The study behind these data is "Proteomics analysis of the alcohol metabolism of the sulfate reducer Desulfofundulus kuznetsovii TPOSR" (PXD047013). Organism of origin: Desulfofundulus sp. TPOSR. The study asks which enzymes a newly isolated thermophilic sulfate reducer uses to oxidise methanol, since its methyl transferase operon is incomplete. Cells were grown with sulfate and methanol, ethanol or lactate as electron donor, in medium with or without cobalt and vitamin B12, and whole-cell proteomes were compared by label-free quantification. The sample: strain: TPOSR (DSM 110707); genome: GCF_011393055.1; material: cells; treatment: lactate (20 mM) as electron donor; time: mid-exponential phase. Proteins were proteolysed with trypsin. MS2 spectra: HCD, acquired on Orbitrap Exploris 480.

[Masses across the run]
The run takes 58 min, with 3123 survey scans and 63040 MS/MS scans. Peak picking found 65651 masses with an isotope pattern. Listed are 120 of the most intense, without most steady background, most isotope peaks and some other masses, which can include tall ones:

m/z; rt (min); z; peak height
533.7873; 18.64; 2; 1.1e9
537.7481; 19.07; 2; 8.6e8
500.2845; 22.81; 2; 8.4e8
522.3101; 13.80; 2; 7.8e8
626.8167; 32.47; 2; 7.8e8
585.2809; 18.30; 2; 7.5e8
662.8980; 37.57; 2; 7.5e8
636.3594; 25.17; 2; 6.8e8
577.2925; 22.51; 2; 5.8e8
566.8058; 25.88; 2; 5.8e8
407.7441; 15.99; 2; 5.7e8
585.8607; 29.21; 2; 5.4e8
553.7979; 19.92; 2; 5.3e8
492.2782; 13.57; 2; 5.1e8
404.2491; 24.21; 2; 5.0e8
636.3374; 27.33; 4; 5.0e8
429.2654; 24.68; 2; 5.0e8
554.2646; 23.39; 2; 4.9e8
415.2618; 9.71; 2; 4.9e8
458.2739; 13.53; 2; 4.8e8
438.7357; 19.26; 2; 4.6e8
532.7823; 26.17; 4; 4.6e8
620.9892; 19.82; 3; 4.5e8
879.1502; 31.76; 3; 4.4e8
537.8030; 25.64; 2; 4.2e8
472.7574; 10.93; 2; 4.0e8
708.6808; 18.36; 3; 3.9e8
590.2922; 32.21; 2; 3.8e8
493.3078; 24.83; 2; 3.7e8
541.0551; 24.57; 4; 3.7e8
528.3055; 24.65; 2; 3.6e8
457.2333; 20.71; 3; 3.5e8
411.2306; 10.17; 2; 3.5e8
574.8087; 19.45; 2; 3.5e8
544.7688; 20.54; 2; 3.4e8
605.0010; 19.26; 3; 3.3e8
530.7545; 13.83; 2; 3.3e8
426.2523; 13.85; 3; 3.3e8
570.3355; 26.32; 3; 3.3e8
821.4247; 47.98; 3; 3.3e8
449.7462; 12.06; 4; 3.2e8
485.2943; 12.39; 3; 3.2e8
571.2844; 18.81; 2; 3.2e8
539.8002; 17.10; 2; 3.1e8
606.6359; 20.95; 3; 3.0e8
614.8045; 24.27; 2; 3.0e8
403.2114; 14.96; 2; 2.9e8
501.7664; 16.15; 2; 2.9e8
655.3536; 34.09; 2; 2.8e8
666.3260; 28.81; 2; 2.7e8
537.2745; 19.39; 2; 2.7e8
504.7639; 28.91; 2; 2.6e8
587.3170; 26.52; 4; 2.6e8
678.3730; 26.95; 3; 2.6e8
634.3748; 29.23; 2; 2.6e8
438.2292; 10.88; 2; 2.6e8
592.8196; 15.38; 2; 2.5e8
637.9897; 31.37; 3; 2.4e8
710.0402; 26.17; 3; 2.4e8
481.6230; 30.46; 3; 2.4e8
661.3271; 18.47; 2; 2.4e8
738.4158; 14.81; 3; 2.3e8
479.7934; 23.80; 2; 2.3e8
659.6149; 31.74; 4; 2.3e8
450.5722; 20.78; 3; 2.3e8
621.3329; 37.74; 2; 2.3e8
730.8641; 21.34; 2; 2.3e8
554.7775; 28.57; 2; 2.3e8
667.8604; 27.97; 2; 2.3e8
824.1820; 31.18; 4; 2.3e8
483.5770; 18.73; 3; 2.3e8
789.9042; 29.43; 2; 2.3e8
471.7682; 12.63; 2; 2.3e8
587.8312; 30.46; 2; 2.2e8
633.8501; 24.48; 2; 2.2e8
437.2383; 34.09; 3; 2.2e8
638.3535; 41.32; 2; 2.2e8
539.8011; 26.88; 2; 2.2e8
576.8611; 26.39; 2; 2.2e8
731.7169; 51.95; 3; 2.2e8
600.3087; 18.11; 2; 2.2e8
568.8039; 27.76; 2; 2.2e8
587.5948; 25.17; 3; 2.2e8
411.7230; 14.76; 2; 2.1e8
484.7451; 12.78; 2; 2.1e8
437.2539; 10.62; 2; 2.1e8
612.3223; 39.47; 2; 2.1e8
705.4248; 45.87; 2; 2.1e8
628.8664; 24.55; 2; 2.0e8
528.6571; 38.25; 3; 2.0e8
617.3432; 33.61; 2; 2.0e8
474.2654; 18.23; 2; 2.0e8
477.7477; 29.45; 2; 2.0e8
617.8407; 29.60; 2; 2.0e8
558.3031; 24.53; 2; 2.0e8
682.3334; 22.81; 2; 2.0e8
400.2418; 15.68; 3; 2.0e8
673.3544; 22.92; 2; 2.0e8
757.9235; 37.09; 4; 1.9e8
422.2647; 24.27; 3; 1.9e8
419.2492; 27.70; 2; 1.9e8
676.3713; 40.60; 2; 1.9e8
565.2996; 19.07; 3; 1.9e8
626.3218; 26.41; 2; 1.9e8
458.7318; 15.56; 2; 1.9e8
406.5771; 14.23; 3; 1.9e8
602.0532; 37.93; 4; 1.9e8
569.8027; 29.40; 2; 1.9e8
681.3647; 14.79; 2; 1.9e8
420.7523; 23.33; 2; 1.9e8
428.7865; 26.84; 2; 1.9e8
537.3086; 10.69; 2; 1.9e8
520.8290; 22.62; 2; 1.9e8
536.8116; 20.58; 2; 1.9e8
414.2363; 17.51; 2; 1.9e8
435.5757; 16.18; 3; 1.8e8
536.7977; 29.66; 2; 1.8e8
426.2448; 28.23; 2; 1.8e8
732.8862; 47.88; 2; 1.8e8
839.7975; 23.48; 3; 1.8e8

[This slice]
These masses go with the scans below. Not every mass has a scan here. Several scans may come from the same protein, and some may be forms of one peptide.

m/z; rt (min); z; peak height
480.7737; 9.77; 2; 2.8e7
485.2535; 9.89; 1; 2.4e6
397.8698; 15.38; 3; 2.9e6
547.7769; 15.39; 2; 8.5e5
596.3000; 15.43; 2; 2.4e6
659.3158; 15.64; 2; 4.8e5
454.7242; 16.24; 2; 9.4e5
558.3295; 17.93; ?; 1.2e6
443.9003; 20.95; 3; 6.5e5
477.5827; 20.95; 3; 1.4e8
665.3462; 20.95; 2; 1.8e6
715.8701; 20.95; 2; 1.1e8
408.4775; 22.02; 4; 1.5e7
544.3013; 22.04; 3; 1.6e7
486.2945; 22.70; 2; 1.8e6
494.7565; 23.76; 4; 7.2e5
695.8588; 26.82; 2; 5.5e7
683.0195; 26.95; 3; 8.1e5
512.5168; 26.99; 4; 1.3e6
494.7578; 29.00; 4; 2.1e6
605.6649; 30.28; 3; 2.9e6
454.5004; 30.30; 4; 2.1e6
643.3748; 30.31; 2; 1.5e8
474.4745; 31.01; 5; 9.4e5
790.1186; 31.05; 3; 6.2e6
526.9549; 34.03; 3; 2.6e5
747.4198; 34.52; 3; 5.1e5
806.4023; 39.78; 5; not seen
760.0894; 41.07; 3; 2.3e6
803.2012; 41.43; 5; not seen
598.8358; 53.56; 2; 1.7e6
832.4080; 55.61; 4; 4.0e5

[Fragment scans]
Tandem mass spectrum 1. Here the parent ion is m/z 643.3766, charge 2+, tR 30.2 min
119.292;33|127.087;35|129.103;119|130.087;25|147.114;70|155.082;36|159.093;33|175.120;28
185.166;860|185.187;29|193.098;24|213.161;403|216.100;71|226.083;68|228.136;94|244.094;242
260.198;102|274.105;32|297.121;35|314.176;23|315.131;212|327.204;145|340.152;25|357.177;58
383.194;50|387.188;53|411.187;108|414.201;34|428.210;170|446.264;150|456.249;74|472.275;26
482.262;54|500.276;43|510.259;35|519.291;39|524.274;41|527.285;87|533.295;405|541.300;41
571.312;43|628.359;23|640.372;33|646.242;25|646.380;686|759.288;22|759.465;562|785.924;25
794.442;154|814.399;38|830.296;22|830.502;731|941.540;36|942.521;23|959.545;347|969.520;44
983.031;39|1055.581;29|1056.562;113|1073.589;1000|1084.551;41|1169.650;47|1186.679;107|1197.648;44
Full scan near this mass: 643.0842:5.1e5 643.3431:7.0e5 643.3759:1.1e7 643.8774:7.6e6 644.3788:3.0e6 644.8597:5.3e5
Candidate peptides:
  VLNEAILSGELK	very high
Explained peaks: 129.10 -> y1-H2O+, 130.09 -> y1-NH3+, 147.11 -> y1+, 185.17 -> a2+, 213.16 -> b2+, 216.10 -> internal-NE-CO, 226.08 -> internal-NE-H2O, 228.14 -> internal-LN, 244.09 -> internal-NE, 260.20 -> y2+, 274.11 -> internal-SGE, 297.12 -> internal-NEA-H2O, 315.13 -> internal-NEA, 327.20 -> b3+, 357.18 -> internal-LNE, 387.19 -> internal-LSGE, 446.26 -> y4+, 456.25 -> b4+, 510.26 -> b5-NH3+, 527.29 -> b5+, 533.30 -> y5+, 640.37 -> b6+, 646.38 -> y6+, 759.47 -> y7+, 830.50 -> y8+, 941.54 -> y9-H2O+, 942.52 -> y9-NH3+, 959.55 -> y9+, 1055.58 -> y10-H2O+, 1056.56 -> y10-NH3+, 1073.59 -> y10+, 1169.65 -> y11-NH3+, 1186.68 -> y11+

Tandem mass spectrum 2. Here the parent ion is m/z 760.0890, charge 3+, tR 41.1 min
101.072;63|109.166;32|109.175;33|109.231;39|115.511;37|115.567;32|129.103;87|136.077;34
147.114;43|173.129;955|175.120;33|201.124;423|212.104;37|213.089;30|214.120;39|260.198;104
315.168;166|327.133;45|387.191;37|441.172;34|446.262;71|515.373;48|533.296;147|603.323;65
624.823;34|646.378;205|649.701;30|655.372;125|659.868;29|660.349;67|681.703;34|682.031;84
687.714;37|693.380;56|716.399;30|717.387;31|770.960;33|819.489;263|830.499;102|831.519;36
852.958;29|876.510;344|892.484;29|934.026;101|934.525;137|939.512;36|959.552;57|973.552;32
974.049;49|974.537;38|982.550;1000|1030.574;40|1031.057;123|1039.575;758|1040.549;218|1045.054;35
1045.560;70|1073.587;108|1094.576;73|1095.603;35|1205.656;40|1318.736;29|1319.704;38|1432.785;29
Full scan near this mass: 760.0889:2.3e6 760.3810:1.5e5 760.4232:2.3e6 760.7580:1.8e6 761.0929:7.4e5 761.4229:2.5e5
Against scan 1, this peptide measures about 992.51 Da heavier. Recurring here: that scan's y1+, y2+, y4+, y5+, y6+, y8+, y9+ and y10+. Moved by the same mass: scan 1's b2+ to 1205.66 (b11+ here), b3+ to 1319.70 (b12+ here).
Candidate peptides:
  TVNPDNPVRVLNEAILSGELK	very high
Explained peaks: 129.10 -> y1-H2O+, 147.11 -> y1+, 173.13 -> a2+, 201.12 -> b2+, 212.10 -> internal-NP, 213.09 -> internal-PD, 214.12 -> internal-VN, 260.20 -> y2+, 315.17 -> b3+, 327.13 -> internal-NPD, 387.19 -> internal-LSGE, 441.17 -> internal-NPDN, 446.26 -> y4+, 533.30 -> y5+, 646.38 -> y6+, 655.37 -> y18+++, 693.38 -> y19+++, 770.96 -> y14++, 819.49 -> y15++, 830.50 -> y8+, 876.51 -> y16++, 934.03 -> y17++, 934.53 -> y17++ isotope, 959.55 -> y9+, 973.55 -> y18-H2O++, 974.05 -> y18-NH3++, 982.55 -> y18++, 1030.57 -> y19-H2O++, 1031.06 -> y19-NH3++, 1039.58 -> y19++, 1073.59 -> y10+, 1205.66 -> b11+, 1319.70 -> b12+

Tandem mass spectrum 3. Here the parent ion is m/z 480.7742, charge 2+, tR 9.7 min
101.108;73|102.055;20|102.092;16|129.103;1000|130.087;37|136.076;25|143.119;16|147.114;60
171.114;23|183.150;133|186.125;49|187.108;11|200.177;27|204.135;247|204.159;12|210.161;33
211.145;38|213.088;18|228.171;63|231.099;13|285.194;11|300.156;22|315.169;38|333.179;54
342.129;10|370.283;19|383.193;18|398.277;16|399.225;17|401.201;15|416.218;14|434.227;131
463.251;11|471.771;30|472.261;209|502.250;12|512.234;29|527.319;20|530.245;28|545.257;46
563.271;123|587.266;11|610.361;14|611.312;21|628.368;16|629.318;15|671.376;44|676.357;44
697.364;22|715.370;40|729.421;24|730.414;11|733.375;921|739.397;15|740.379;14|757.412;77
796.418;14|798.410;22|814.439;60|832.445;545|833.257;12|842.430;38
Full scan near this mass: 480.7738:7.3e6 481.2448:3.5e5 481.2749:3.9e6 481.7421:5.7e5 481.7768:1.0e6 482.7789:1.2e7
Candidate peptides:
  KVGIETEGK	very high
Explained peaks: 101.11 -> a1+, 102.06 -> E immonium, 129.10 -> y1-H2O+, 130.09 -> y1-NH3+, 143.12 -> internal-GI-CO, 147.11 -> y1+, 171.11 -> internal-GI, 186.13 -> y2-H2O+, 187.11 -> y2-NH3+, 200.18 -> a2+, 204.14 -> y2+, 210.16 -> b2-H2O+, 211.15 -> b2-NH3+, 213.09 -> internal-ET-H2O, 228.17 -> b2+, 231.10 -> internal-ET, 285.19 -> b3+, 300.16 -> internal-GIE, 315.17 -> y3-H2O+, 333.18 -> y3+, 370.28 -> a4+, 398.28 -> b4+, 399.23 -> internal-VGIE, 416.22 -> y4-H2O+, 434.23 -> y4+, 471.77 -> p-H2O++, 472.26 -> p-NH3++, 527.32 -> b5+, 545.26 -> y5-H2O+, 563.27 -> y5+, 610.36 -> b6-H2O+, 628.37 -> b6+, 676.36 -> y6+, 715.37 -> y7-H2O+, 729.42 -> a7+, 733.38 -> y7+, 739.40 -> b7-H2O+, 740.38 -> b7-NH3+, 757.41 -> b7+, 796.42 -> b8-H2O+, 814.44 -> b8+, 832.45 -> y8+

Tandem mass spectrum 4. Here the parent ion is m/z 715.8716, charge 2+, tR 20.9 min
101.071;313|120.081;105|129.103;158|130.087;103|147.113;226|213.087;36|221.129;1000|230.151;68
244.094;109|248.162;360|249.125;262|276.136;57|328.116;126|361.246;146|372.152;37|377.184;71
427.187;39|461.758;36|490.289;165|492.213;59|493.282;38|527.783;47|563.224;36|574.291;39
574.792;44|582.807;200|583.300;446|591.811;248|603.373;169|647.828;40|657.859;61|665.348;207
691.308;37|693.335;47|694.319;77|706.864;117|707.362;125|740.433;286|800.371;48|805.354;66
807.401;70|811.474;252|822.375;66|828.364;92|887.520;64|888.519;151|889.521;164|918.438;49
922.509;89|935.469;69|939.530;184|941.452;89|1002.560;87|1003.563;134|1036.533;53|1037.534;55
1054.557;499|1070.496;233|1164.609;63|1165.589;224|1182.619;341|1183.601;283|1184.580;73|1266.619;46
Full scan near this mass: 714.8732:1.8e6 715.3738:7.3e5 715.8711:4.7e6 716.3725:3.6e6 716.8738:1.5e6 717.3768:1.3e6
Candidate peptides:
  TFQDQAHLEITK	very high
Explained peaks: 101.07 -> Q immonium, 120.08 -> F immonium, 129.10 -> y1-H2O+, 130.09 -> y1-NH3+, 147.11 -> y1+, 221.13 -> a2+, 230.15 -> y2-H2O+, 244.09 -> internal-QD, 248.16 -> y2+, 249.13 -> b2+, 276.14 -> internal-FQ, 361.25 -> y3+, 372.15 -> internal-QDQ, 377.18 -> b3+, 461.76 -> y8-NH3++, 490.29 -> y4+, 492.21 -> b4+, 493.28 -> internal-HLEI, 527.78 -> y9++, 582.81 -> y10-H2O++, 583.30 -> y10-NH3++, 591.81 -> y10++, 603.37 -> y5+, 665.35 -> y11++, 691.31 -> b6+, 706.86 -> p-H2O++, 707.36 -> p-NH3++, 740.43 -> y6+, 800.37 -> a7+, 811.47 -> y7+, 828.36 -> b7+, 922.51 -> y8-NH3+, 939.53 -> y8+, 941.45 -> b8+, 1037.53 -> y9-NH3+, 1054.56 -> y9+, 1070.50 -> b9+, 1164.61 -> y10-H2O+, 1165.59 -> y10-NH3+, 1182.62 -> y10+, 1266.62 -> b11-H2O+

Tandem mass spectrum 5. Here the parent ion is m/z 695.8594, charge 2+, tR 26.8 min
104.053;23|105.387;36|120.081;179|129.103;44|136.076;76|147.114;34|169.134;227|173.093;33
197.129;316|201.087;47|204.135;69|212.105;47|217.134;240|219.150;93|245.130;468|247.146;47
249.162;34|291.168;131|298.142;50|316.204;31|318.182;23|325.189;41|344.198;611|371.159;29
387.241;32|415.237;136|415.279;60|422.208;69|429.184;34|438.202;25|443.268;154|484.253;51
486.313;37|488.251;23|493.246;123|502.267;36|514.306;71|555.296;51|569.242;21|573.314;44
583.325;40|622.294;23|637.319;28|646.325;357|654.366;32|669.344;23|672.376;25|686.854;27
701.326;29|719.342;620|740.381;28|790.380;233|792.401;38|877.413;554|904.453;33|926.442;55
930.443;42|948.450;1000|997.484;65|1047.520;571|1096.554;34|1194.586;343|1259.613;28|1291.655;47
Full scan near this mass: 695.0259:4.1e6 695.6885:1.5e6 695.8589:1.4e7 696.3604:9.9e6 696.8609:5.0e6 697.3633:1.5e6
Candidate peptides:
  VPFVASAPEAMSGK	very high
Explained peaks: 104.05 -> M immonium, 120.08 -> F immonium, 129.10 -> y1-H2O+, 147.11 -> y1+, 169.13 -> a2+, 197.13 -> b2+, 204.14 -> y2+, 217.13 -> internal-PF-CO, 219.15 -> internal-FV-CO, 245.13 -> internal-PF, 247.15 -> internal-FV, 291.17 -> y3+, 298.14 -> internal-APE, 316.20 -> a3+, 318.18 -> internal-FVA, 344.20 -> b3+, 415.24 -> internal-PFVA, 422.21 -> y4+, 429.18 -> internal-PEAM, 443.27 -> b4+, 486.31 -> a5+, 493.25 -> y5+, 502.27 -> internal-PFVAS, 514.31 -> b5+, 583.33 -> b6-H2O+, 622.29 -> y6+, 637.32 -> y13-H2O++, 646.33 -> y13++, 654.37 -> b7-H2O+, 672.38 -> b7+, 686.85 -> p-H2O++, 701.33 -> y7-H2O+, 719.34 -> y7+, 790.38 -> y8+, 877.41 -> y9+, 930.44 -> y10-H2O+, 948.45 -> y10+, 1047.52 -> y11+, 1194.59 -> y12+
Apparently also in the isolation window: AETSIPNLYVAGEASGGVHGR, 3+, precursor 695.69. Ions: 201.09 -> b2+, 669.34 -> y7+, 740.38 -> y8+, 997.48 -> y11+, 1096.55 -> y12+, 1259.61 -> y13+

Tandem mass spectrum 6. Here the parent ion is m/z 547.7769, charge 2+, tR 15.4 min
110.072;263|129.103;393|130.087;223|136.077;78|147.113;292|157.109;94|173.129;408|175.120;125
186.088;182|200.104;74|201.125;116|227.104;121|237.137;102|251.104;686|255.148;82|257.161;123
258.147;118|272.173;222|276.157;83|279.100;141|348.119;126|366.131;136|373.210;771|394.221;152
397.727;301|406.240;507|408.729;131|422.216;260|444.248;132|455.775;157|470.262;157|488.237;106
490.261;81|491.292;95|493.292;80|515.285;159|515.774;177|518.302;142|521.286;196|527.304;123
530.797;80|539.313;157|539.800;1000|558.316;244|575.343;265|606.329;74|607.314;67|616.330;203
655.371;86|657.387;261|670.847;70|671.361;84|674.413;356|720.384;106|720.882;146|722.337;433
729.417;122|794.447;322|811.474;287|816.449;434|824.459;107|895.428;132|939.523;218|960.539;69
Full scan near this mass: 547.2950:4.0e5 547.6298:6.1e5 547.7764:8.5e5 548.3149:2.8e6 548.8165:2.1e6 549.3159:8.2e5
Candidate peptides:
  DYSIKDPEK	very high
Explained peaks: 129.10 -> y1-H2O+, 130.09 -> y1-NH3+, 136.08 -> Y immonium, 147.11 -> y1+, 251.10 -> a2+, 258.15 -> y2-H2O+, 276.16 -> y2+, 279.10 -> b2+, 348.12 -> b3-H2O+, 366.13 -> b3+, 373.21 -> y3+, 408.73 -> y7++, 444.25 -> internal-SIKD, 488.24 -> y4+, 490.26 -> y8++, 607.31 -> b5+, 616.33 -> y5+, 722.34 -> b6+, 729.42 -> y6+, 816.45 -> y7+

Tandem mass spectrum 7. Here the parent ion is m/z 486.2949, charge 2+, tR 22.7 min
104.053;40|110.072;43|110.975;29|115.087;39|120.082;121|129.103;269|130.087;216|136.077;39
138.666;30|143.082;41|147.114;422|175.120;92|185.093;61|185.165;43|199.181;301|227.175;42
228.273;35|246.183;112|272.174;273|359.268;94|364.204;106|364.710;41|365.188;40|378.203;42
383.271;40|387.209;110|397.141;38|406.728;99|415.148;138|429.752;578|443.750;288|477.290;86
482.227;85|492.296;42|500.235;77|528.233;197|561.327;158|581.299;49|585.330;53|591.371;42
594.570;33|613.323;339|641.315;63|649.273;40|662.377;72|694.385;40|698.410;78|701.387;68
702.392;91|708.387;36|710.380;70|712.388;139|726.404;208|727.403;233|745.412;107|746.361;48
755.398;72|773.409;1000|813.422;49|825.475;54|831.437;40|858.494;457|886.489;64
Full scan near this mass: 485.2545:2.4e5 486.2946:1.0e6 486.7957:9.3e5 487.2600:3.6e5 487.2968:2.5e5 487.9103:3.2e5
Candidate peptides:
  LIT(-18.01)TSDIVK	high
Explained peaks: 129.10 -> y1-H2O+, 130.09 -> y1-NH3+, 147.11 -> y1+, 185.09 -> internal-T(-18.01)T, 199.18 -> a2+, 227.18 -> b2+, 246.18 -> y2+, 359.27 -> y3+, 364.20 -> y7-H2O++, 429.75 -> y8++, 477.29 -> p-H2O++, 561.33 -> y5+, 585.33 -> a6+, 613.32 -> b6+, 662.38 -> y6+, 698.41 -> a7+, 708.39 -> b7-H2O+, 726.40 -> b7+, 727.40 -> y7-H2O+, 745.41 -> y7+, 825.48 -> b8+, 858.49 -> y8+

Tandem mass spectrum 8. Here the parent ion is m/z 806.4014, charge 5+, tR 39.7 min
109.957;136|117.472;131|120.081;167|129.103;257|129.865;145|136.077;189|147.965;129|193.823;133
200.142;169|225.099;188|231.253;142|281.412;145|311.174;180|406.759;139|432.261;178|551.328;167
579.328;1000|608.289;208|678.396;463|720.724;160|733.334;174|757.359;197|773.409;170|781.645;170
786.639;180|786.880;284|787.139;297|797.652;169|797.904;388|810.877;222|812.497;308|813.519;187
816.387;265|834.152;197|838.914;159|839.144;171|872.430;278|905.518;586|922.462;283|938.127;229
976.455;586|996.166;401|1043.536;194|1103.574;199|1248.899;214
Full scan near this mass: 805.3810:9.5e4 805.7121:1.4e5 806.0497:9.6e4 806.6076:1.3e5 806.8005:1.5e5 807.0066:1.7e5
Candidate peptides:
  SHM(+15.99)VMPHGIHATISDLVTQAHVGM(+15.99)DNDPVNLVFSAVR	very low
  SHMVM(+15.99)PHGIHATISDLVTQAHVGM(+15.99)DNDPVNLVFSAVR	very low
  SHM(+15.99)VM(+15.99)PHGIHATISDLVTQAHVGMDNDPVNLVFSAVR	very low
The fragments leave the site open.
Explained peaks under the best match: 120.08 -> F immonium, 225.10 -> b2+, 311.17 -> internal-PVN, 432.26 -> y4+, 551.33 -> y10++, 579.33 -> y5+, 678.40 -> y6+, 872.43 -> b16++, 905.52 -> y8+, 976.46 -> b27+++

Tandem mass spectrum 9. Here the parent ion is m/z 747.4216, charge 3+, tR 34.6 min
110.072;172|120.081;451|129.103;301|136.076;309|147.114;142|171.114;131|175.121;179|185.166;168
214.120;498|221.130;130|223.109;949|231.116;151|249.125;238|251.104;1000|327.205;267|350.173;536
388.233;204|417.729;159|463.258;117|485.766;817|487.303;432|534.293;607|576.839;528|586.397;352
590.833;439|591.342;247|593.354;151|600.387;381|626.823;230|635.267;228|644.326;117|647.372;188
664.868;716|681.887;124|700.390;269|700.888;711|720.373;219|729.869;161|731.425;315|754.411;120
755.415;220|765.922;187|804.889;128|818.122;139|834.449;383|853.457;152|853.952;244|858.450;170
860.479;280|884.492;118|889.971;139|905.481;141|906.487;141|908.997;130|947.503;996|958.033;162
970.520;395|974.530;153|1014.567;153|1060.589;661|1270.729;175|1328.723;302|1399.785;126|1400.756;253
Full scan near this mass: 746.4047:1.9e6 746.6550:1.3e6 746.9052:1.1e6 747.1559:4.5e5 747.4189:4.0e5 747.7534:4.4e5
Candidate peptides:
  VNIVVHGHNPLLSEMIVAAAR	very high
Explained peaks: 110.07 -> H immonium, 175.12 -> y1+, 214.12 -> b2+, 327.21 -> b3+, 388.23 -> y4+, 485.77 -> b9++, 487.30 -> y5+, 534.29 -> b10++, 590.83 -> b11++, 600.39 -> y6+, 647.37 -> b12++, 681.89 -> b13-H2O++, 731.43 -> y7+, 755.42 -> b14++, 858.45 -> y16++, 860.48 -> y8+, 947.50 -> y9+, 970.52 -> b9+, 1060.59 -> y10+, 1270.73 -> y12+

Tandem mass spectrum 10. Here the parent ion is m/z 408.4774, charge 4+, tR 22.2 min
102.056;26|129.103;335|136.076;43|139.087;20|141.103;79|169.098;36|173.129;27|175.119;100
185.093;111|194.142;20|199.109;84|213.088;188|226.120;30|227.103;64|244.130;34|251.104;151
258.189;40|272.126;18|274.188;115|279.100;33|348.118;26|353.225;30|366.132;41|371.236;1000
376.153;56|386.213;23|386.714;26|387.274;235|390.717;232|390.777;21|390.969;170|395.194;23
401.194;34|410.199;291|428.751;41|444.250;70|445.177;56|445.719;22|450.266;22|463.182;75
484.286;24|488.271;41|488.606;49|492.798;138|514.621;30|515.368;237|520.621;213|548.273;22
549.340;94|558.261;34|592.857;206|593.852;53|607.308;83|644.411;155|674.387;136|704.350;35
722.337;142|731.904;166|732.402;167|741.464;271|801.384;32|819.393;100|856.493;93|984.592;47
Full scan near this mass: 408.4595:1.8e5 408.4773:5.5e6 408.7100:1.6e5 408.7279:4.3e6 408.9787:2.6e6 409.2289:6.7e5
Candidate peptides:
  APDYSIKDPEKLVR	very high
Explained peaks: 102.06 -> E immonium, 136.08 -> Y immonium, 141.10 -> a2+, 169.10 -> b2+, 175.12 -> y1+, 185.09 -> internal-PD-CO, 194.14 -> y3++, 199.11 -> internal-PE-CO, 213.09 -> internal-PD, 227.10 -> internal-PE, 244.13 -> internal-KD, 251.10 -> internal-YS, 258.19 -> y4++, 274.19 -> y2+, 279.10 -> internal-DY, 348.12 -> internal-DYS-H2O, 366.13 -> internal-DYS, 371.24 -> y6++, 376.15 -> internal-PDY, 387.27 -> y3+, 390.72 -> y13++++, 390.97 -> y13++++ isotope, 428.75 -> y7++, 444.25 -> internal-SIKD, 445.72 -> b8++, 463.18 -> internal-PDYS, 484.29 -> y8-NH3++, 488.27 -> y12+++, 488.61 -> y12+++ isotope, 492.80 -> y8++, 515.37 -> y4+, 520.62 -> y13+++, 549.34 -> y9++, 592.86 -> y10++, 644.41 -> y5+, 674.39 -> y11++, 731.90 -> y12++, 732.40 -> y12++ isotope, 741.46 -> y6+, 856.49 -> y7+, 984.59 -> y8+

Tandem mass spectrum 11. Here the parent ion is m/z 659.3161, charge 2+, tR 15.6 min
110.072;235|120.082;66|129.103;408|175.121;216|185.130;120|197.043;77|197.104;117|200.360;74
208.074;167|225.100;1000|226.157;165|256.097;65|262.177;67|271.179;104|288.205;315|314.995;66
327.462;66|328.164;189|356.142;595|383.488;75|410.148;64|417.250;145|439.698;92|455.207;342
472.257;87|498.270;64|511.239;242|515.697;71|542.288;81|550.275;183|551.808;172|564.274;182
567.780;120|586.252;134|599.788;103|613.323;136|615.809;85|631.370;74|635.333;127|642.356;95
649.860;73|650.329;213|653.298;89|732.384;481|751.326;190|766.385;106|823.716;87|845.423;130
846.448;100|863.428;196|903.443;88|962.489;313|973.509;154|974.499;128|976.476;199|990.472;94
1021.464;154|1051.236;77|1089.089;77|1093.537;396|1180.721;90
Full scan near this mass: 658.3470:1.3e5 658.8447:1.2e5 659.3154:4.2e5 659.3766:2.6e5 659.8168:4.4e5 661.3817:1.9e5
Candidate peptides:
  SHMVMPHGIHAT	very high
Explained peaks: 110.07 -> H immonium, 197.10 -> a2+, 225.10 -> b2+, 328.16 -> y3+, 356.14 -> b3+, 455.21 -> b4+, 498.27 -> y5+, 542.29 -> internal-PHGIH, 564.27 -> b10++, 586.25 -> b5+, 599.79 -> b11++, 613.32 -> internal-PHGIHA, 635.33 -> y6+, 732.38 -> y7+, 845.42 -> y8-H2O+, 863.43 -> y8+, 962.49 -> y9+, 990.47 -> b9+, 1093.54 -> y10+

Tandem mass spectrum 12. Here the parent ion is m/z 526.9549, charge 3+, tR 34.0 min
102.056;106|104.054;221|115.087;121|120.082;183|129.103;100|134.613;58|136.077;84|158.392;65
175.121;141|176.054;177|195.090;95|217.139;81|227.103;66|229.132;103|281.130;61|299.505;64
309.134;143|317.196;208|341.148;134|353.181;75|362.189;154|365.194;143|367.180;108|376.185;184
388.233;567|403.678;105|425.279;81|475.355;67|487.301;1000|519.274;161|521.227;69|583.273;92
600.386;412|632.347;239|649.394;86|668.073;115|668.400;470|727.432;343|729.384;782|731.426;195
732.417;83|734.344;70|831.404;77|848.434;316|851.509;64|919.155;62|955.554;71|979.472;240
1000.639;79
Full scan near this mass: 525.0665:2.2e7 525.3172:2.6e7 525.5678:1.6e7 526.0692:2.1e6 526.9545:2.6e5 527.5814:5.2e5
Relative to scan 9, the neutral mass is about 661.40 Da lighter. Recurring here: that scan's y1+, y4+, y5+, y6+ and y7+.
Candidate peptides:
  GHNPLLSEMIVAAAR	very high
Explained peaks: 102.06 -> E immonium, 104.05 -> M immonium, 175.12 -> y1+, 195.09 -> b2+, 229.13 -> y2-NH3+, 309.13 -> b3+, 317.20 -> y3+, 388.23 -> y4+, 487.30 -> y5+, 519.27 -> b5+, 600.39 -> y6+, 632.35 -> b6+, 731.43 -> y7+, 831.40 -> b8-NH3+, 848.43 -> b8+, 979.47 -> b9+

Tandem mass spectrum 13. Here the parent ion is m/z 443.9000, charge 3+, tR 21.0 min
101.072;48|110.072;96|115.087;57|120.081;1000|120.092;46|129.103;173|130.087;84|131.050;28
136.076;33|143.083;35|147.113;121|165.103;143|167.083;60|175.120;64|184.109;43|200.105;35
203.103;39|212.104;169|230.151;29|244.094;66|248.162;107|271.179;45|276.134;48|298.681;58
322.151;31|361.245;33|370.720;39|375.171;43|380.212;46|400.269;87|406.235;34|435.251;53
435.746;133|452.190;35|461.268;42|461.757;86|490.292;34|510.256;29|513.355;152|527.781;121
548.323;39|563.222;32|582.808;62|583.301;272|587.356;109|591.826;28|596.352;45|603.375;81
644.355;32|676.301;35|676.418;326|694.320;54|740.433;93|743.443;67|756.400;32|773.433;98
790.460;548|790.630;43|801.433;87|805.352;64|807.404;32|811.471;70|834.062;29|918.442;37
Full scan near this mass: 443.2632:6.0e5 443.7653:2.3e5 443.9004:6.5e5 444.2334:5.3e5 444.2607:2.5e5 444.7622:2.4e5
Against scan 4, the neutral mass is about 101.05 Da lighter. The two peak together, so the shorter may have broken off the longer in the ion source. Recurring here: that scan's y1+, y2+, y3+, y4+, y5+, y6+, y7+ and y9++. Moved by the same mass: that scan's b3+ to 276.13 (b2+ here).
Candidate peptides:
  FQDQAHLEITK	very high
Explained peaks: 101.07 -> Q immonium, 110.07 -> H immonium, 120.08 -> F immonium, 129.10 -> y1-H2O+, 130.09 -> y1-NH3+, 147.11 -> y1+, 200.11 -> internal-QA, 230.15 -> y2-H2O+, 244.09 -> internal-QD, 248.16 -> y2+, 276.13 -> b2+, 361.25 -> y3+, 370.72 -> y6++, 406.24 -> y7++, 452.19 -> internal-DQAH, 461.27 -> y8-H2O++, 461.76 -> y8-NH3++, 490.29 -> y4+, 527.78 -> y9++, 582.81 -> y10-H2O++, 583.30 -> y10-NH3++, 603.38 -> y5+, 740.43 -> y6+, 811.47 -> y7+

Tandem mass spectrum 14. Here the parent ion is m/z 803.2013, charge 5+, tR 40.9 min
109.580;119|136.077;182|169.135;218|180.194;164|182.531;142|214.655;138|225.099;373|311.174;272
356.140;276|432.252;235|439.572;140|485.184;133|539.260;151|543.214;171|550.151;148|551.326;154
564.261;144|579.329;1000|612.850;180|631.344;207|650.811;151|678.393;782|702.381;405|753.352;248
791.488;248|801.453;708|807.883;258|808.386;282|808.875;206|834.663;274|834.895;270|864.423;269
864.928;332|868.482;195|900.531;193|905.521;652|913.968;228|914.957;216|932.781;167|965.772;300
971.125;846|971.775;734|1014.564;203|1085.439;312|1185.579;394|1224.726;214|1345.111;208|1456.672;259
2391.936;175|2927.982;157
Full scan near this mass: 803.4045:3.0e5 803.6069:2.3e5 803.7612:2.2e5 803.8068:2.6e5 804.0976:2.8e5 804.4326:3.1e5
Compared with scan 11, this peptide measures about 2694.35 Da heavier. Shared peaks include that scan's b2+, b3+ and b10++.
Candidate peptides:
  SHMVMPHGIHATISDLVTQAHVGM(+15.99)DNDPVNLVFSAVR	high
Explained peaks: 225.10 -> b2+, 311.17 -> internal-PVN, 356.14 -> b3+, 432.25 -> y4+, 551.33 -> y10++, 564.26 -> b10++, 579.33 -> y5+, 678.39 -> y6+, 791.49 -> y7+, 807.88 -> b15++, 808.39 -> b15++ isotope, 864.42 -> b16++, 864.93 -> b16++ isotope, 905.52 -> y8+, 913.97 -> b17++, 932.78 -> b26+++, 971.13 -> b27+++

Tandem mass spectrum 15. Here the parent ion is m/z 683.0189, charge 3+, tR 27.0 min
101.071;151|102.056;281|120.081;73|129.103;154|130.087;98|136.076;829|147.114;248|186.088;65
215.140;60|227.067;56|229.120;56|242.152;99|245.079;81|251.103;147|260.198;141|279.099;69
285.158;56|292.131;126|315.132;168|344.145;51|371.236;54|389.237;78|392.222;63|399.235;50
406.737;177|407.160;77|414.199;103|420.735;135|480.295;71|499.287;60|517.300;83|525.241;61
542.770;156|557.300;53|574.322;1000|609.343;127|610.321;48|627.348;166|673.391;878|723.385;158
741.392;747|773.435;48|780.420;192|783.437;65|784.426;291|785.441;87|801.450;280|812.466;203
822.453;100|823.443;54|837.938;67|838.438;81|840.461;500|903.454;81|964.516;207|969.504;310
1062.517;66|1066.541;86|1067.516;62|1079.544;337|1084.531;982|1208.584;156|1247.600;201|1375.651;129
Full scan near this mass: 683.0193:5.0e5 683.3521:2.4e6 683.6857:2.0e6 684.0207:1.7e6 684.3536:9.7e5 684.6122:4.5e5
Candidate peptides:
  AGLMDPAKVDEFC(+71.04)GPGLKK	high
Explained peaks: 101.07 -> a2+, 102.06 -> E immonium, 120.08 -> F immonium, 129.10 -> y1-H2O+, 130.09 -> y1-NH3+, 147.11 -> y1+, 242.15 -> b3+, 723.39 -> y13-NH3++, 773.44 -> y7+, 780.42 -> y14++, 837.94 -> y15++, 838.44 -> y15++ isotope, 903.45 -> y16++

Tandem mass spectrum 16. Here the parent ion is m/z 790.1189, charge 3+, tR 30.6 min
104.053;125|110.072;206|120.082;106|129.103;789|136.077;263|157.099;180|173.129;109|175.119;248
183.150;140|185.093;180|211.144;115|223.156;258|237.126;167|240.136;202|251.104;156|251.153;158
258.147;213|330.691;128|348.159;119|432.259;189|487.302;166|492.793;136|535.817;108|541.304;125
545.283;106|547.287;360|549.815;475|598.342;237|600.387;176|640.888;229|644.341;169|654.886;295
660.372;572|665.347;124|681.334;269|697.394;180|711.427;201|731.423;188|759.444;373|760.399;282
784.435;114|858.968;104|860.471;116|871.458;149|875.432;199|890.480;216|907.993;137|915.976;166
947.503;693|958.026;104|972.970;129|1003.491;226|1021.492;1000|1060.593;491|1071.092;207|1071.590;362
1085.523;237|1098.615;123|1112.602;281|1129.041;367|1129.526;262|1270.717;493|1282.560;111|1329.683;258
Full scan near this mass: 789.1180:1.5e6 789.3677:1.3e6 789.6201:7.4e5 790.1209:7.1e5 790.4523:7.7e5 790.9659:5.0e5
Against scan 9, this peptide measures about 128.09 Da heavier. Shared peaks include that scan's y1+, y5+, y6+, y7+, y8+, y9+, y10+ and y12+. Moved by the same mass, divided by the ion's charge: scan 9's b9+ to 1098.62 (b10+ here), b9++ to 549.82 (b10++ here), b10++ to 598.34 (b11++ here), b11++ to 654.89 (b12++ here), b12++ to 711.43 (b13++ here).
Candidate peptides:
  KVNIVVHGHNPLLSEMIVAAAR	very high
Explained peaks: 104.05 -> M immonium, 110.07 -> H immonium, 175.12 -> y1+, 211.14 -> b2-NH3+, 487.30 -> y5+, 492.79 -> b9++, 541.30 -> b10-NH3++, 549.82 -> b10++, 598.34 -> b11++, 600.39 -> y6+, 654.89 -> b12++, 711.43 -> b13++, 731.42 -> y7+, 784.44 -> p-NH3+++, 860.47 -> y8+, 907.99 -> y17++, 947.50 -> y9+, 1060.59 -> y10+, 1071.09 -> y20++, 1071.59 -> y20++ isotope, 1098.62 -> b10+, 1270.72 -> y12+

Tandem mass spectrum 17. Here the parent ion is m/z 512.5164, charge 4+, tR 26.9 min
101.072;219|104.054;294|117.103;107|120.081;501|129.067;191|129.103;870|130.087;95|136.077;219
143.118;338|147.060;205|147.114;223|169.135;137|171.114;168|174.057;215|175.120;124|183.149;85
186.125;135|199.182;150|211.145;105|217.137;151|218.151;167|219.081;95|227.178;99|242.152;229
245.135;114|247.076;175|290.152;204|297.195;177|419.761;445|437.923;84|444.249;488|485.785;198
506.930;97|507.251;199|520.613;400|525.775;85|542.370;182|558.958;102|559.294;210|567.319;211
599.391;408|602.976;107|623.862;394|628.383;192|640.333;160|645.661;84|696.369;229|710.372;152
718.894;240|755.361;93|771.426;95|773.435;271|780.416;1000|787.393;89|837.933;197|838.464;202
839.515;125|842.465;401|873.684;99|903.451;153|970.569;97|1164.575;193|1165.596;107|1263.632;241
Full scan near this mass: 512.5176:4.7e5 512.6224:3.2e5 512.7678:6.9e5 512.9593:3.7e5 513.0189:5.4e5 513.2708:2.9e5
The same neutral mass as scan 15, at another charge and at about the same time. Shared peaks include scan 15's b3+, y1+, y7+, y14++, y15++ and y16++.
Candidate peptides:
  AGLMDPAKVDEFC(+71.04)GPGLKK	very high
Explained peaks: 101.07 -> a2+, 104.05 -> M immonium, 120.08 -> F immonium, 129.07 -> b2+, 129.10 -> y1-H2O+, 130.09 -> y1-NH3+, 147.11 -> y1+, 242.15 -> b3+, 297.20 -> internal-PAK, 520.61 -> y14+++, 542.37 -> y5+, 558.96 -> y15+++, 599.39 -> y6+, 640.33 -> y17+++, 696.37 -> y12++, 771.43 -> y14-H2O++, 773.44 -> y7+, 780.42 -> y14++, 837.93 -> y15++, 903.45 -> y16++, 1164.58 -> y10+, 1263.63 -> y11+

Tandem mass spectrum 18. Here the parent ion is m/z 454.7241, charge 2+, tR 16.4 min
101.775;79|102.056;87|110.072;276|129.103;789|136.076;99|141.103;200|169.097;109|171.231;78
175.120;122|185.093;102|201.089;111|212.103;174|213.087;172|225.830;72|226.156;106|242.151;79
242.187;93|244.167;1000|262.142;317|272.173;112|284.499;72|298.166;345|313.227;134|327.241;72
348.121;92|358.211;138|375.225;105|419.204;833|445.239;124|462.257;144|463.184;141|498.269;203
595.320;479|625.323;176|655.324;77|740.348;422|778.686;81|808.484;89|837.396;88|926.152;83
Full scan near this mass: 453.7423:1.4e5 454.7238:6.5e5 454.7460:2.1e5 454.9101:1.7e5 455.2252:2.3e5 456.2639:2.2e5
Candidate peptides:
  APDYSIKD	very high
Explained peaks: 136.08 -> Y immonium, 141.10 -> a2+, 169.10 -> b2+, 262.14 -> y2+, 375.23 -> y3+, 419.20 -> y7++, 462.26 -> y4+, 463.18 -> internal-PDYS, 625.32 -> y5+, 740.35 -> y6+, 837.40 -> y7+

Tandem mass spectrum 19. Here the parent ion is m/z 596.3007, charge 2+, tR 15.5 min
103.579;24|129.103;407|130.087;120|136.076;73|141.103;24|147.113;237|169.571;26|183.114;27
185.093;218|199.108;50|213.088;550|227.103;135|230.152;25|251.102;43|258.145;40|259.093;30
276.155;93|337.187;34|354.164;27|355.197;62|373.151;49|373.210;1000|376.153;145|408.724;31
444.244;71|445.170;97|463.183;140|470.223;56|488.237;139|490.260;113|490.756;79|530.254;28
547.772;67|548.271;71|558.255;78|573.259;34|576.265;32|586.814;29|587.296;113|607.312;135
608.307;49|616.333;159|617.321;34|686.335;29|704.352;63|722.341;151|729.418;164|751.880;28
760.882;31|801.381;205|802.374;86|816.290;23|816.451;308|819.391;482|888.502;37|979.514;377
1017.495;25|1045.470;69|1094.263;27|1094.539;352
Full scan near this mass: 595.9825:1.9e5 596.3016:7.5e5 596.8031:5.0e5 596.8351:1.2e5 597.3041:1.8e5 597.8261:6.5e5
Relative to scan 6, the neutral mass is about 97.05 Da heavier. The peaks in common include scan 6's y2+, y3+, y4+, y5+, y6+, y7+, y7++ and y8++. Shifted by that mass: that scan's b2+ to 376.15 (b3+ here), b3+ to 463.18 (b4+ here), b6+ to 819.39 (b7+ here).
Candidate peptides:
  PDYSIKDPEK	very high
Explained peaks: 129.10 -> y1-H2O+, 130.09 -> y1-NH3+, 136.08 -> Y immonium, 147.11 -> y1+, 185.09 -> a2+, 199.11 -> internal-PE-CO, 213.09 -> b2+, 227.10 -> internal-PE, 251.10 -> internal-YS, 258.15 -> y2-H2O+, 276.16 -> y2+, 355.20 -> y3-H2O+, 373.21 -> y3+, 376.15 -> b3+, 408.72 -> y7++, 444.24 -> internal-SIKD, 445.17 -> b4-H2O+, 463.18 -> b4+, 470.22 -> y4-H2O+, 488.24 -> y4+, 490.26 -> y8++, 547.77 -> y9++, 548.27 -> a5+, 558.26 -> b5-H2O+, 576.27 -> b5+, 587.30 -> p-H2O++, 616.33 -> y5+, 729.42 -> y6+, 801.38 -> b7-H2O+, 802.37 -> b7-NH3+, 816.45 -> y7+, 819.39 -> b7+, 979.51 -> y8+, 1094.54 -> y9+

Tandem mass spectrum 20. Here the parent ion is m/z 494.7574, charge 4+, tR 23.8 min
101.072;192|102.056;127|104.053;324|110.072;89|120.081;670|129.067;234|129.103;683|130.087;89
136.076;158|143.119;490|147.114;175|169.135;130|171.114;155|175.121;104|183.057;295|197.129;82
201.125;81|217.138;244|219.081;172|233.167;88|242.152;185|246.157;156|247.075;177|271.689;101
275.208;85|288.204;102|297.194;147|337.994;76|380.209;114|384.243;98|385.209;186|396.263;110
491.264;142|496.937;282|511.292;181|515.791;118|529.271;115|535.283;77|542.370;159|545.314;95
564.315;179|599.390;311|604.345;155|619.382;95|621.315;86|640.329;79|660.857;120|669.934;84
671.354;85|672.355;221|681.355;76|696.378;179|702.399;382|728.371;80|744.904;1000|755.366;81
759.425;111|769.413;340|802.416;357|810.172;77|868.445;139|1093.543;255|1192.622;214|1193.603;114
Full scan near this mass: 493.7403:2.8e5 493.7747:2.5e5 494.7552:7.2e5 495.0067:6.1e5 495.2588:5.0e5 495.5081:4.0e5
Relative to scan 15, this peptide measures about 71.03 Da lighter. The peaks in common include that scan's b3+ and y1+. Shifted by that mass, divided by the ion's charge: that scan's y7+ to 702.40, y14++ to 744.90, y15++ to 802.42.
Candidate peptides:
  AGLMDPAKVDEFCGPGLKK	very high
Explained peaks: 101.07 -> a2+, 102.06 -> E immonium, 104.05 -> M immonium, 120.08 -> F immonium, 129.07 -> b2+, 129.10 -> y1-H2O+, 130.09 -> y1-NH3+, 143.12 -> internal-GL-CO, 147.11 -> y1+, 171.11 -> internal-GL, 219.08 -> internal-MD-CO, 242.15 -> b3+, 247.08 -> internal-MD, 271.69 -> y5++, 275.21 -> y2+, 297.19 -> internal-PAK, 396.26 -> internal-PAKV, 496.94 -> y14+++, 511.29 -> internal-PAKVD, 535.28 -> y15+++, 542.37 -> y5+, 599.39 -> y6+, 660.86 -> y12++, 696.38 -> y13++, 702.40 -> y7+, 744.90 -> y14++, 802.42 -> y15++, 1093.54 -> y10+, 1192.62 -> y11+

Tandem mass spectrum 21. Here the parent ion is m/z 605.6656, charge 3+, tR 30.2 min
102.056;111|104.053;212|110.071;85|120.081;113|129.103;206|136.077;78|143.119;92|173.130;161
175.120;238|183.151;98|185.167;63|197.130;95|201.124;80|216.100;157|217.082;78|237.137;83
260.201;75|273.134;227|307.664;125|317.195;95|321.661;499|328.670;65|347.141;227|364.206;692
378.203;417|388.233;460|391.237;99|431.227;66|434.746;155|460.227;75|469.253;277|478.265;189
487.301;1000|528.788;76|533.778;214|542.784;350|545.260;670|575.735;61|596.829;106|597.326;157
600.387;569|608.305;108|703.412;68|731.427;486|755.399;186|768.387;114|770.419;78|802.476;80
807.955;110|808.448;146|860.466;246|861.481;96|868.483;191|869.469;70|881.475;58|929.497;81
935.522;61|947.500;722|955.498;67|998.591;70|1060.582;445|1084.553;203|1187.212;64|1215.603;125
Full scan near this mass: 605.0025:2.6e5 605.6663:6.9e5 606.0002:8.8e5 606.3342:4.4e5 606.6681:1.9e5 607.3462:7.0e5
Against scan 12, this peptide measures about 236.13 Da heavier. Shared peaks include scan 12's y1+, y3+, y4+, y5+, y6+ and y7+. Moved by the same mass: scan 12's b3+ to 545.26 (b5+ here), b5+ to 755.40 (b7+ here), b6+ to 868.48 (b8+ here), b8+ to 1084.55 (b10+ here), b9+ to 1215.60 (b11+ here).
Candidate peptides:
  VHGHNPLLSEMIVAAAR	very high
Explained peaks: 102.06 -> E immonium, 104.05 -> M immonium, 110.07 -> H immonium, 173.13 -> internal-LS-CO, 175.12 -> y1+, 201.12 -> internal-LS, 217.08 -> internal-SE, 237.14 -> b2+, 273.13 -> b5++, 317.20 -> y3+, 321.66 -> b6++, 378.20 -> b7++, 388.23 -> y4+, 434.75 -> b8++, 469.25 -> b9-H2O++, 478.27 -> b9++, 487.30 -> y5+, 533.78 -> b10-H2O++, 542.78 -> b10++, 545.26 -> b5+, 600.39 -> y6+, 608.31 -> b11++, 731.43 -> y7+, 755.40 -> b7+, 860.47 -> y8+, 868.48 -> b8+, 929.50 -> y9-H2O+, 947.50 -> y9+, 1060.58 -> y10+, 1084.55 -> b10+, 1215.60 -> b11+

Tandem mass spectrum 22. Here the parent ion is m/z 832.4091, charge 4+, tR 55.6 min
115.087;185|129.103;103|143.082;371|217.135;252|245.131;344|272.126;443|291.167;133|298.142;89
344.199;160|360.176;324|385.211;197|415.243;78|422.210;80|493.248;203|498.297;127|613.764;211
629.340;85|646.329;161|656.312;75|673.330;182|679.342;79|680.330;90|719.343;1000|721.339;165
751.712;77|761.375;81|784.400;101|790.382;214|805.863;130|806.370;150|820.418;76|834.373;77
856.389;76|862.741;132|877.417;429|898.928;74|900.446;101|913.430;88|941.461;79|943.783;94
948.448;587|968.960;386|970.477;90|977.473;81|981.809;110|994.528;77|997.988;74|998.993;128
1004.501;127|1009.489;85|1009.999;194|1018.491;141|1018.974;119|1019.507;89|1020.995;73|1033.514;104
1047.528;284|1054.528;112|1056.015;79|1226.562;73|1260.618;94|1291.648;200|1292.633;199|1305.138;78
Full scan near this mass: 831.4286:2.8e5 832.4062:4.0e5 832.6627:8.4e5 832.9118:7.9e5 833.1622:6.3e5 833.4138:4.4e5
Against scan 5, the neutral mass is about 1935.90 Da heavier. The peaks in common include that scan's y4+, y5+, y7+, y8+, y9+, y10+, y11+ and y13++.
Candidate peptides:
  AAELLMLMAEDLGVDTPKVPFVASAPEAMSGK and a calcium ion in place of two protons (+37.947 Da), position not fixed by the fragments	high
Explained peaks: 115.09 -> a2+, 129.10 -> y1-H2O+, 143.08 -> b2+, 217.14 -> internal-PF-CO, 245.13 -> internal-PF, 272.13 -> b3+, 291.17 -> y3+, 298.14 -> internal-APE, 344.20 -> internal-VPF, 360.18 -> y7++, 385.21 -> b4+, 422.21 -> y4+, 493.25 -> y5+, 498.30 -> b5+, 629.34 -> b6+, 646.33 -> y13++, 719.34 -> y7+, 790.38 -> y8+, 877.42 -> y9+, 943.78 -> y27+++, 948.45 -> y10+, 968.96 -> b18++, 994.53 -> y20++, 1009.49 -> b19-H2O++, 1010.00 -> b19-NH3++, 1018.49 -> b19++, 1047.53 -> y11+, 1260.62 -> b24-NH3++, 1291.65 -> y13+

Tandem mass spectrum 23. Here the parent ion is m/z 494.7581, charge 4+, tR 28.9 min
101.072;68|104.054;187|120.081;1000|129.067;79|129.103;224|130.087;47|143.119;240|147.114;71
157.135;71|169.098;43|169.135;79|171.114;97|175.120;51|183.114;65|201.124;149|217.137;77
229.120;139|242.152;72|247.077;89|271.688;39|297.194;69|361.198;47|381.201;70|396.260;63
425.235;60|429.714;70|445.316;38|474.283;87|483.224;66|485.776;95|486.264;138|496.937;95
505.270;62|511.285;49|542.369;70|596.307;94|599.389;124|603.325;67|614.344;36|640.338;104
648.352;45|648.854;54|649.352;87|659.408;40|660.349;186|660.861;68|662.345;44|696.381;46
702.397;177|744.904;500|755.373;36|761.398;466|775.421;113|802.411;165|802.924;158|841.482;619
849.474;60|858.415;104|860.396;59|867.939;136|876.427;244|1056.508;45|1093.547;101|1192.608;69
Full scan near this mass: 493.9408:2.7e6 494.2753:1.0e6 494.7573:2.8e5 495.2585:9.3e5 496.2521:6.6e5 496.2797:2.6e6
Same precursor as scan 20, but 5 min later. The peaks in common include scan 20's y7+, y10+, y11+, y12++, y13++, y14++, y14+++ and y15++.
Candidate peptides:
  AGLMDPAKVDEFCGPGLKK	very high
Explained peaks: 101.07 -> a2+, 104.05 -> M immonium, 120.08 -> F immonium, 129.07 -> b2+, 129.10 -> y1-H2O+, 130.09 -> y1-NH3+, 143.12 -> internal-GL-CO, 147.11 -> y1+, 169.10 -> internal-PA, 171.11 -> internal-GL, 242.15 -> b3+, 247.08 -> internal-MD, 271.69 -> y5++, 297.19 -> internal-PAK, 396.26 -> internal-PAKV, 425.24 -> y8++, 445.32 -> y4+, 496.94 -> y14+++, 542.37 -> y5+, 599.39 -> y6+, 640.34 -> internal-PAKVDE, 660.86 -> y12++, 696.38 -> y13++, 702.40 -> y7+, 744.90 -> y14++, 802.41 -> y15++, 849.47 -> y8+, 867.94 -> y16++, 1093.55 -> y10+, 1192.61 -> y11+

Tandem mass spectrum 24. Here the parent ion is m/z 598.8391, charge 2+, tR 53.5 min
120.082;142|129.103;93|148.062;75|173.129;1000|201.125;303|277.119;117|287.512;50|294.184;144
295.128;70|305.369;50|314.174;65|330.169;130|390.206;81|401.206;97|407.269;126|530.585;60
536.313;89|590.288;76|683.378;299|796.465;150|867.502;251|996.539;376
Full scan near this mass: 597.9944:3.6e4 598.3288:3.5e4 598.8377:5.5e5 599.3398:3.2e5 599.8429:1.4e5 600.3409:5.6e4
Candidate peptides:
  SLEAIFELFK	high
Explained peaks: 120.08 -> F immonium, 129.10 -> y1-H2O+, 173.13 -> a2+, 201.13 -> b2+, 277.12 -> internal-FE, 294.18 -> y2+, 314.17 -> internal-LEA, 330.17 -> b3+, 390.21 -> internal-IFE, 401.21 -> b4+, 407.27 -> y3+, 536.31 -> y4+, 683.38 -> y5+, 796.47 -> y6+, 867.50 -> y7+, 996.54 -> y8+

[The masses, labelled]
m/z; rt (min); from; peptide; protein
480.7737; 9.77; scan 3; KVGIETEGK; Carbon monoxide dehydrogenase (A0A1M6DNC7)
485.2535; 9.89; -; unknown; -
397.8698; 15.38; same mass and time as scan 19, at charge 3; PDYSIKDPEK; Carbon monoxide dehydrogenase (A0A1M6DNC7)
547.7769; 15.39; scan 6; DYSIKDPEK; Carbon monoxide dehydrogenase (A0A1M6DNC7)
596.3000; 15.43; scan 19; PDYSIKDPEK; Carbon monoxide dehydrogenase (A0A1M6DNC7)
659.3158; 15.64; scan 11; SHMVMPHGIHAT; Carbon monoxide dehydrogenase (A0A1M6DNC7)
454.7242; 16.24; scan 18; APDYSIKD; Carbon monoxide dehydrogenase (A0A1M6DNC7)
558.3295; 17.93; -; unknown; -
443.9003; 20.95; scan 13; FQDQAHLEITK; Carbon monoxide dehydrogenase (A0A1M6DNC7)
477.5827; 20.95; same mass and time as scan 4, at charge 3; TFQDQAHLEITK; Carbon monoxide dehydrogenase (A0A1M6DNC7)
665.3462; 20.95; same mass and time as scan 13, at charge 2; FQDQAHLEITK; Carbon monoxide dehydrogenase (A0A1M6DNC7)
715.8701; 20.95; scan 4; TFQDQAHLEITK; Carbon monoxide dehydrogenase (A0A1M6DNC7)
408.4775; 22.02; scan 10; APDYSIKDPEKLVR; Carbon monoxide dehydrogenase (A0A1M6DNC7)
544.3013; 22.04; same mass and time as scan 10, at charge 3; APDYSIKDPEKLVR; Carbon monoxide dehydrogenase (A0A1M6DNC7)
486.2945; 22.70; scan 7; LIT(-18.01)TSDIVK; Carbon monoxide dehydrogenase (A0A1M6DNC7)
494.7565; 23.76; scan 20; AGLMDPAKVDEFCGPGLKK; Carbon monoxide dehydrogenase (A0A1M6DNC7)
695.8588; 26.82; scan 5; VPFVASAPEAMSGK; Carbon monoxide dehydrogenase (A0A1M6DNC7)
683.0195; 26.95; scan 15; AGLMDPAKVDEFC(+71.04)GPGLKK; Carbon monoxide dehydrogenase (A0A1M6DNC7)
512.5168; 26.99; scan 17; AGLMDPAKVDEFC(+71.04)GPGLKK; Carbon monoxide dehydrogenase (A0A1M6DNC7)
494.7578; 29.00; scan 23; AGLMDPAKVDEFCGPGLKK; Carbon monoxide dehydrogenase (A0A1M6DNC7)
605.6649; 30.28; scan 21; VHGHNPLLSEMIVAAAR; Carbon monoxide dehydrogenase (A0A1M6DNC7)
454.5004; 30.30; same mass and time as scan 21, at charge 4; VHGHNPLLSEMIVAAAR; Carbon monoxide dehydrogenase (A0A1M6DNC7)
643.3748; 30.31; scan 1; VLNEAILSGELK; Carbon monoxide dehydrogenase (A0A1M6DNC7)
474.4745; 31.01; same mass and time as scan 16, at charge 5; KVNIVVHGHNPLLSEMIVAAAR; Carbon monoxide dehydrogenase (A0A1M6DNC7)
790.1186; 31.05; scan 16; KVNIVVHGHNPLLSEMIVAAAR; Carbon monoxide dehydrogenase (A0A1M6DNC7)
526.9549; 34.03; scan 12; GHNPLLSEMIVAAAR; Carbon monoxide dehydrogenase (A0A1M6DNC7)
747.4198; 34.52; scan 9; VNIVVHGHNPLLSEMIVAAAR; Carbon monoxide dehydrogenase (A0A1M6DNC7)
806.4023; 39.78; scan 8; SHM(+15.99)VMPHGIHATISDLVTQAHVGM(+15.99)DNDPVNLVFSAVR (only a guess); Carbon monoxide dehydrogenase (A0A1M6DNC7), if the peptide is right
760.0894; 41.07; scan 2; TVNPDNPVRVLNEAILSGELK; Carbon monoxide dehydrogenase (A0A1M6DNC7)
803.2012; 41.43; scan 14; SHMVMPHGIHATISDLVTQAHVGM(+15.99)DNDPVNLVFSAVR; Carbon monoxide dehydrogenase (A0A1M6DNC7)
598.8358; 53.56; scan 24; SLEAIFELFK; Carbon monoxide dehydrogenase (A0A1M6DNC7)
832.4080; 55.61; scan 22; AAELLMLMAEDLGVDTPKVPFVASAPEAMSGK plus a calcium ion in place of two protons (+37.947 Da), site not determined; Carbon monoxide dehydrogenase (A0A1M6DNC7)

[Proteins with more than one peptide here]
- Scans 1, 2, 3, 4, 5, 6, 7, 9, 10, 11, 12, 13, 14, 15, 16, 17, 18, 19, 20, 21, 22, 23 and 24: 20 peptides of Carbon monoxide dehydrogenase (SAMN02745219_00981, A0A1M6DNC7, Desulfofundulus thermosubterraneus). These scans cover residues 133-146, 150-158, 201-237, 276-297, 372-380, 431-461, 474-485, 507-525 and 555-586 of its 673 residues. Scan 8 may belong here too.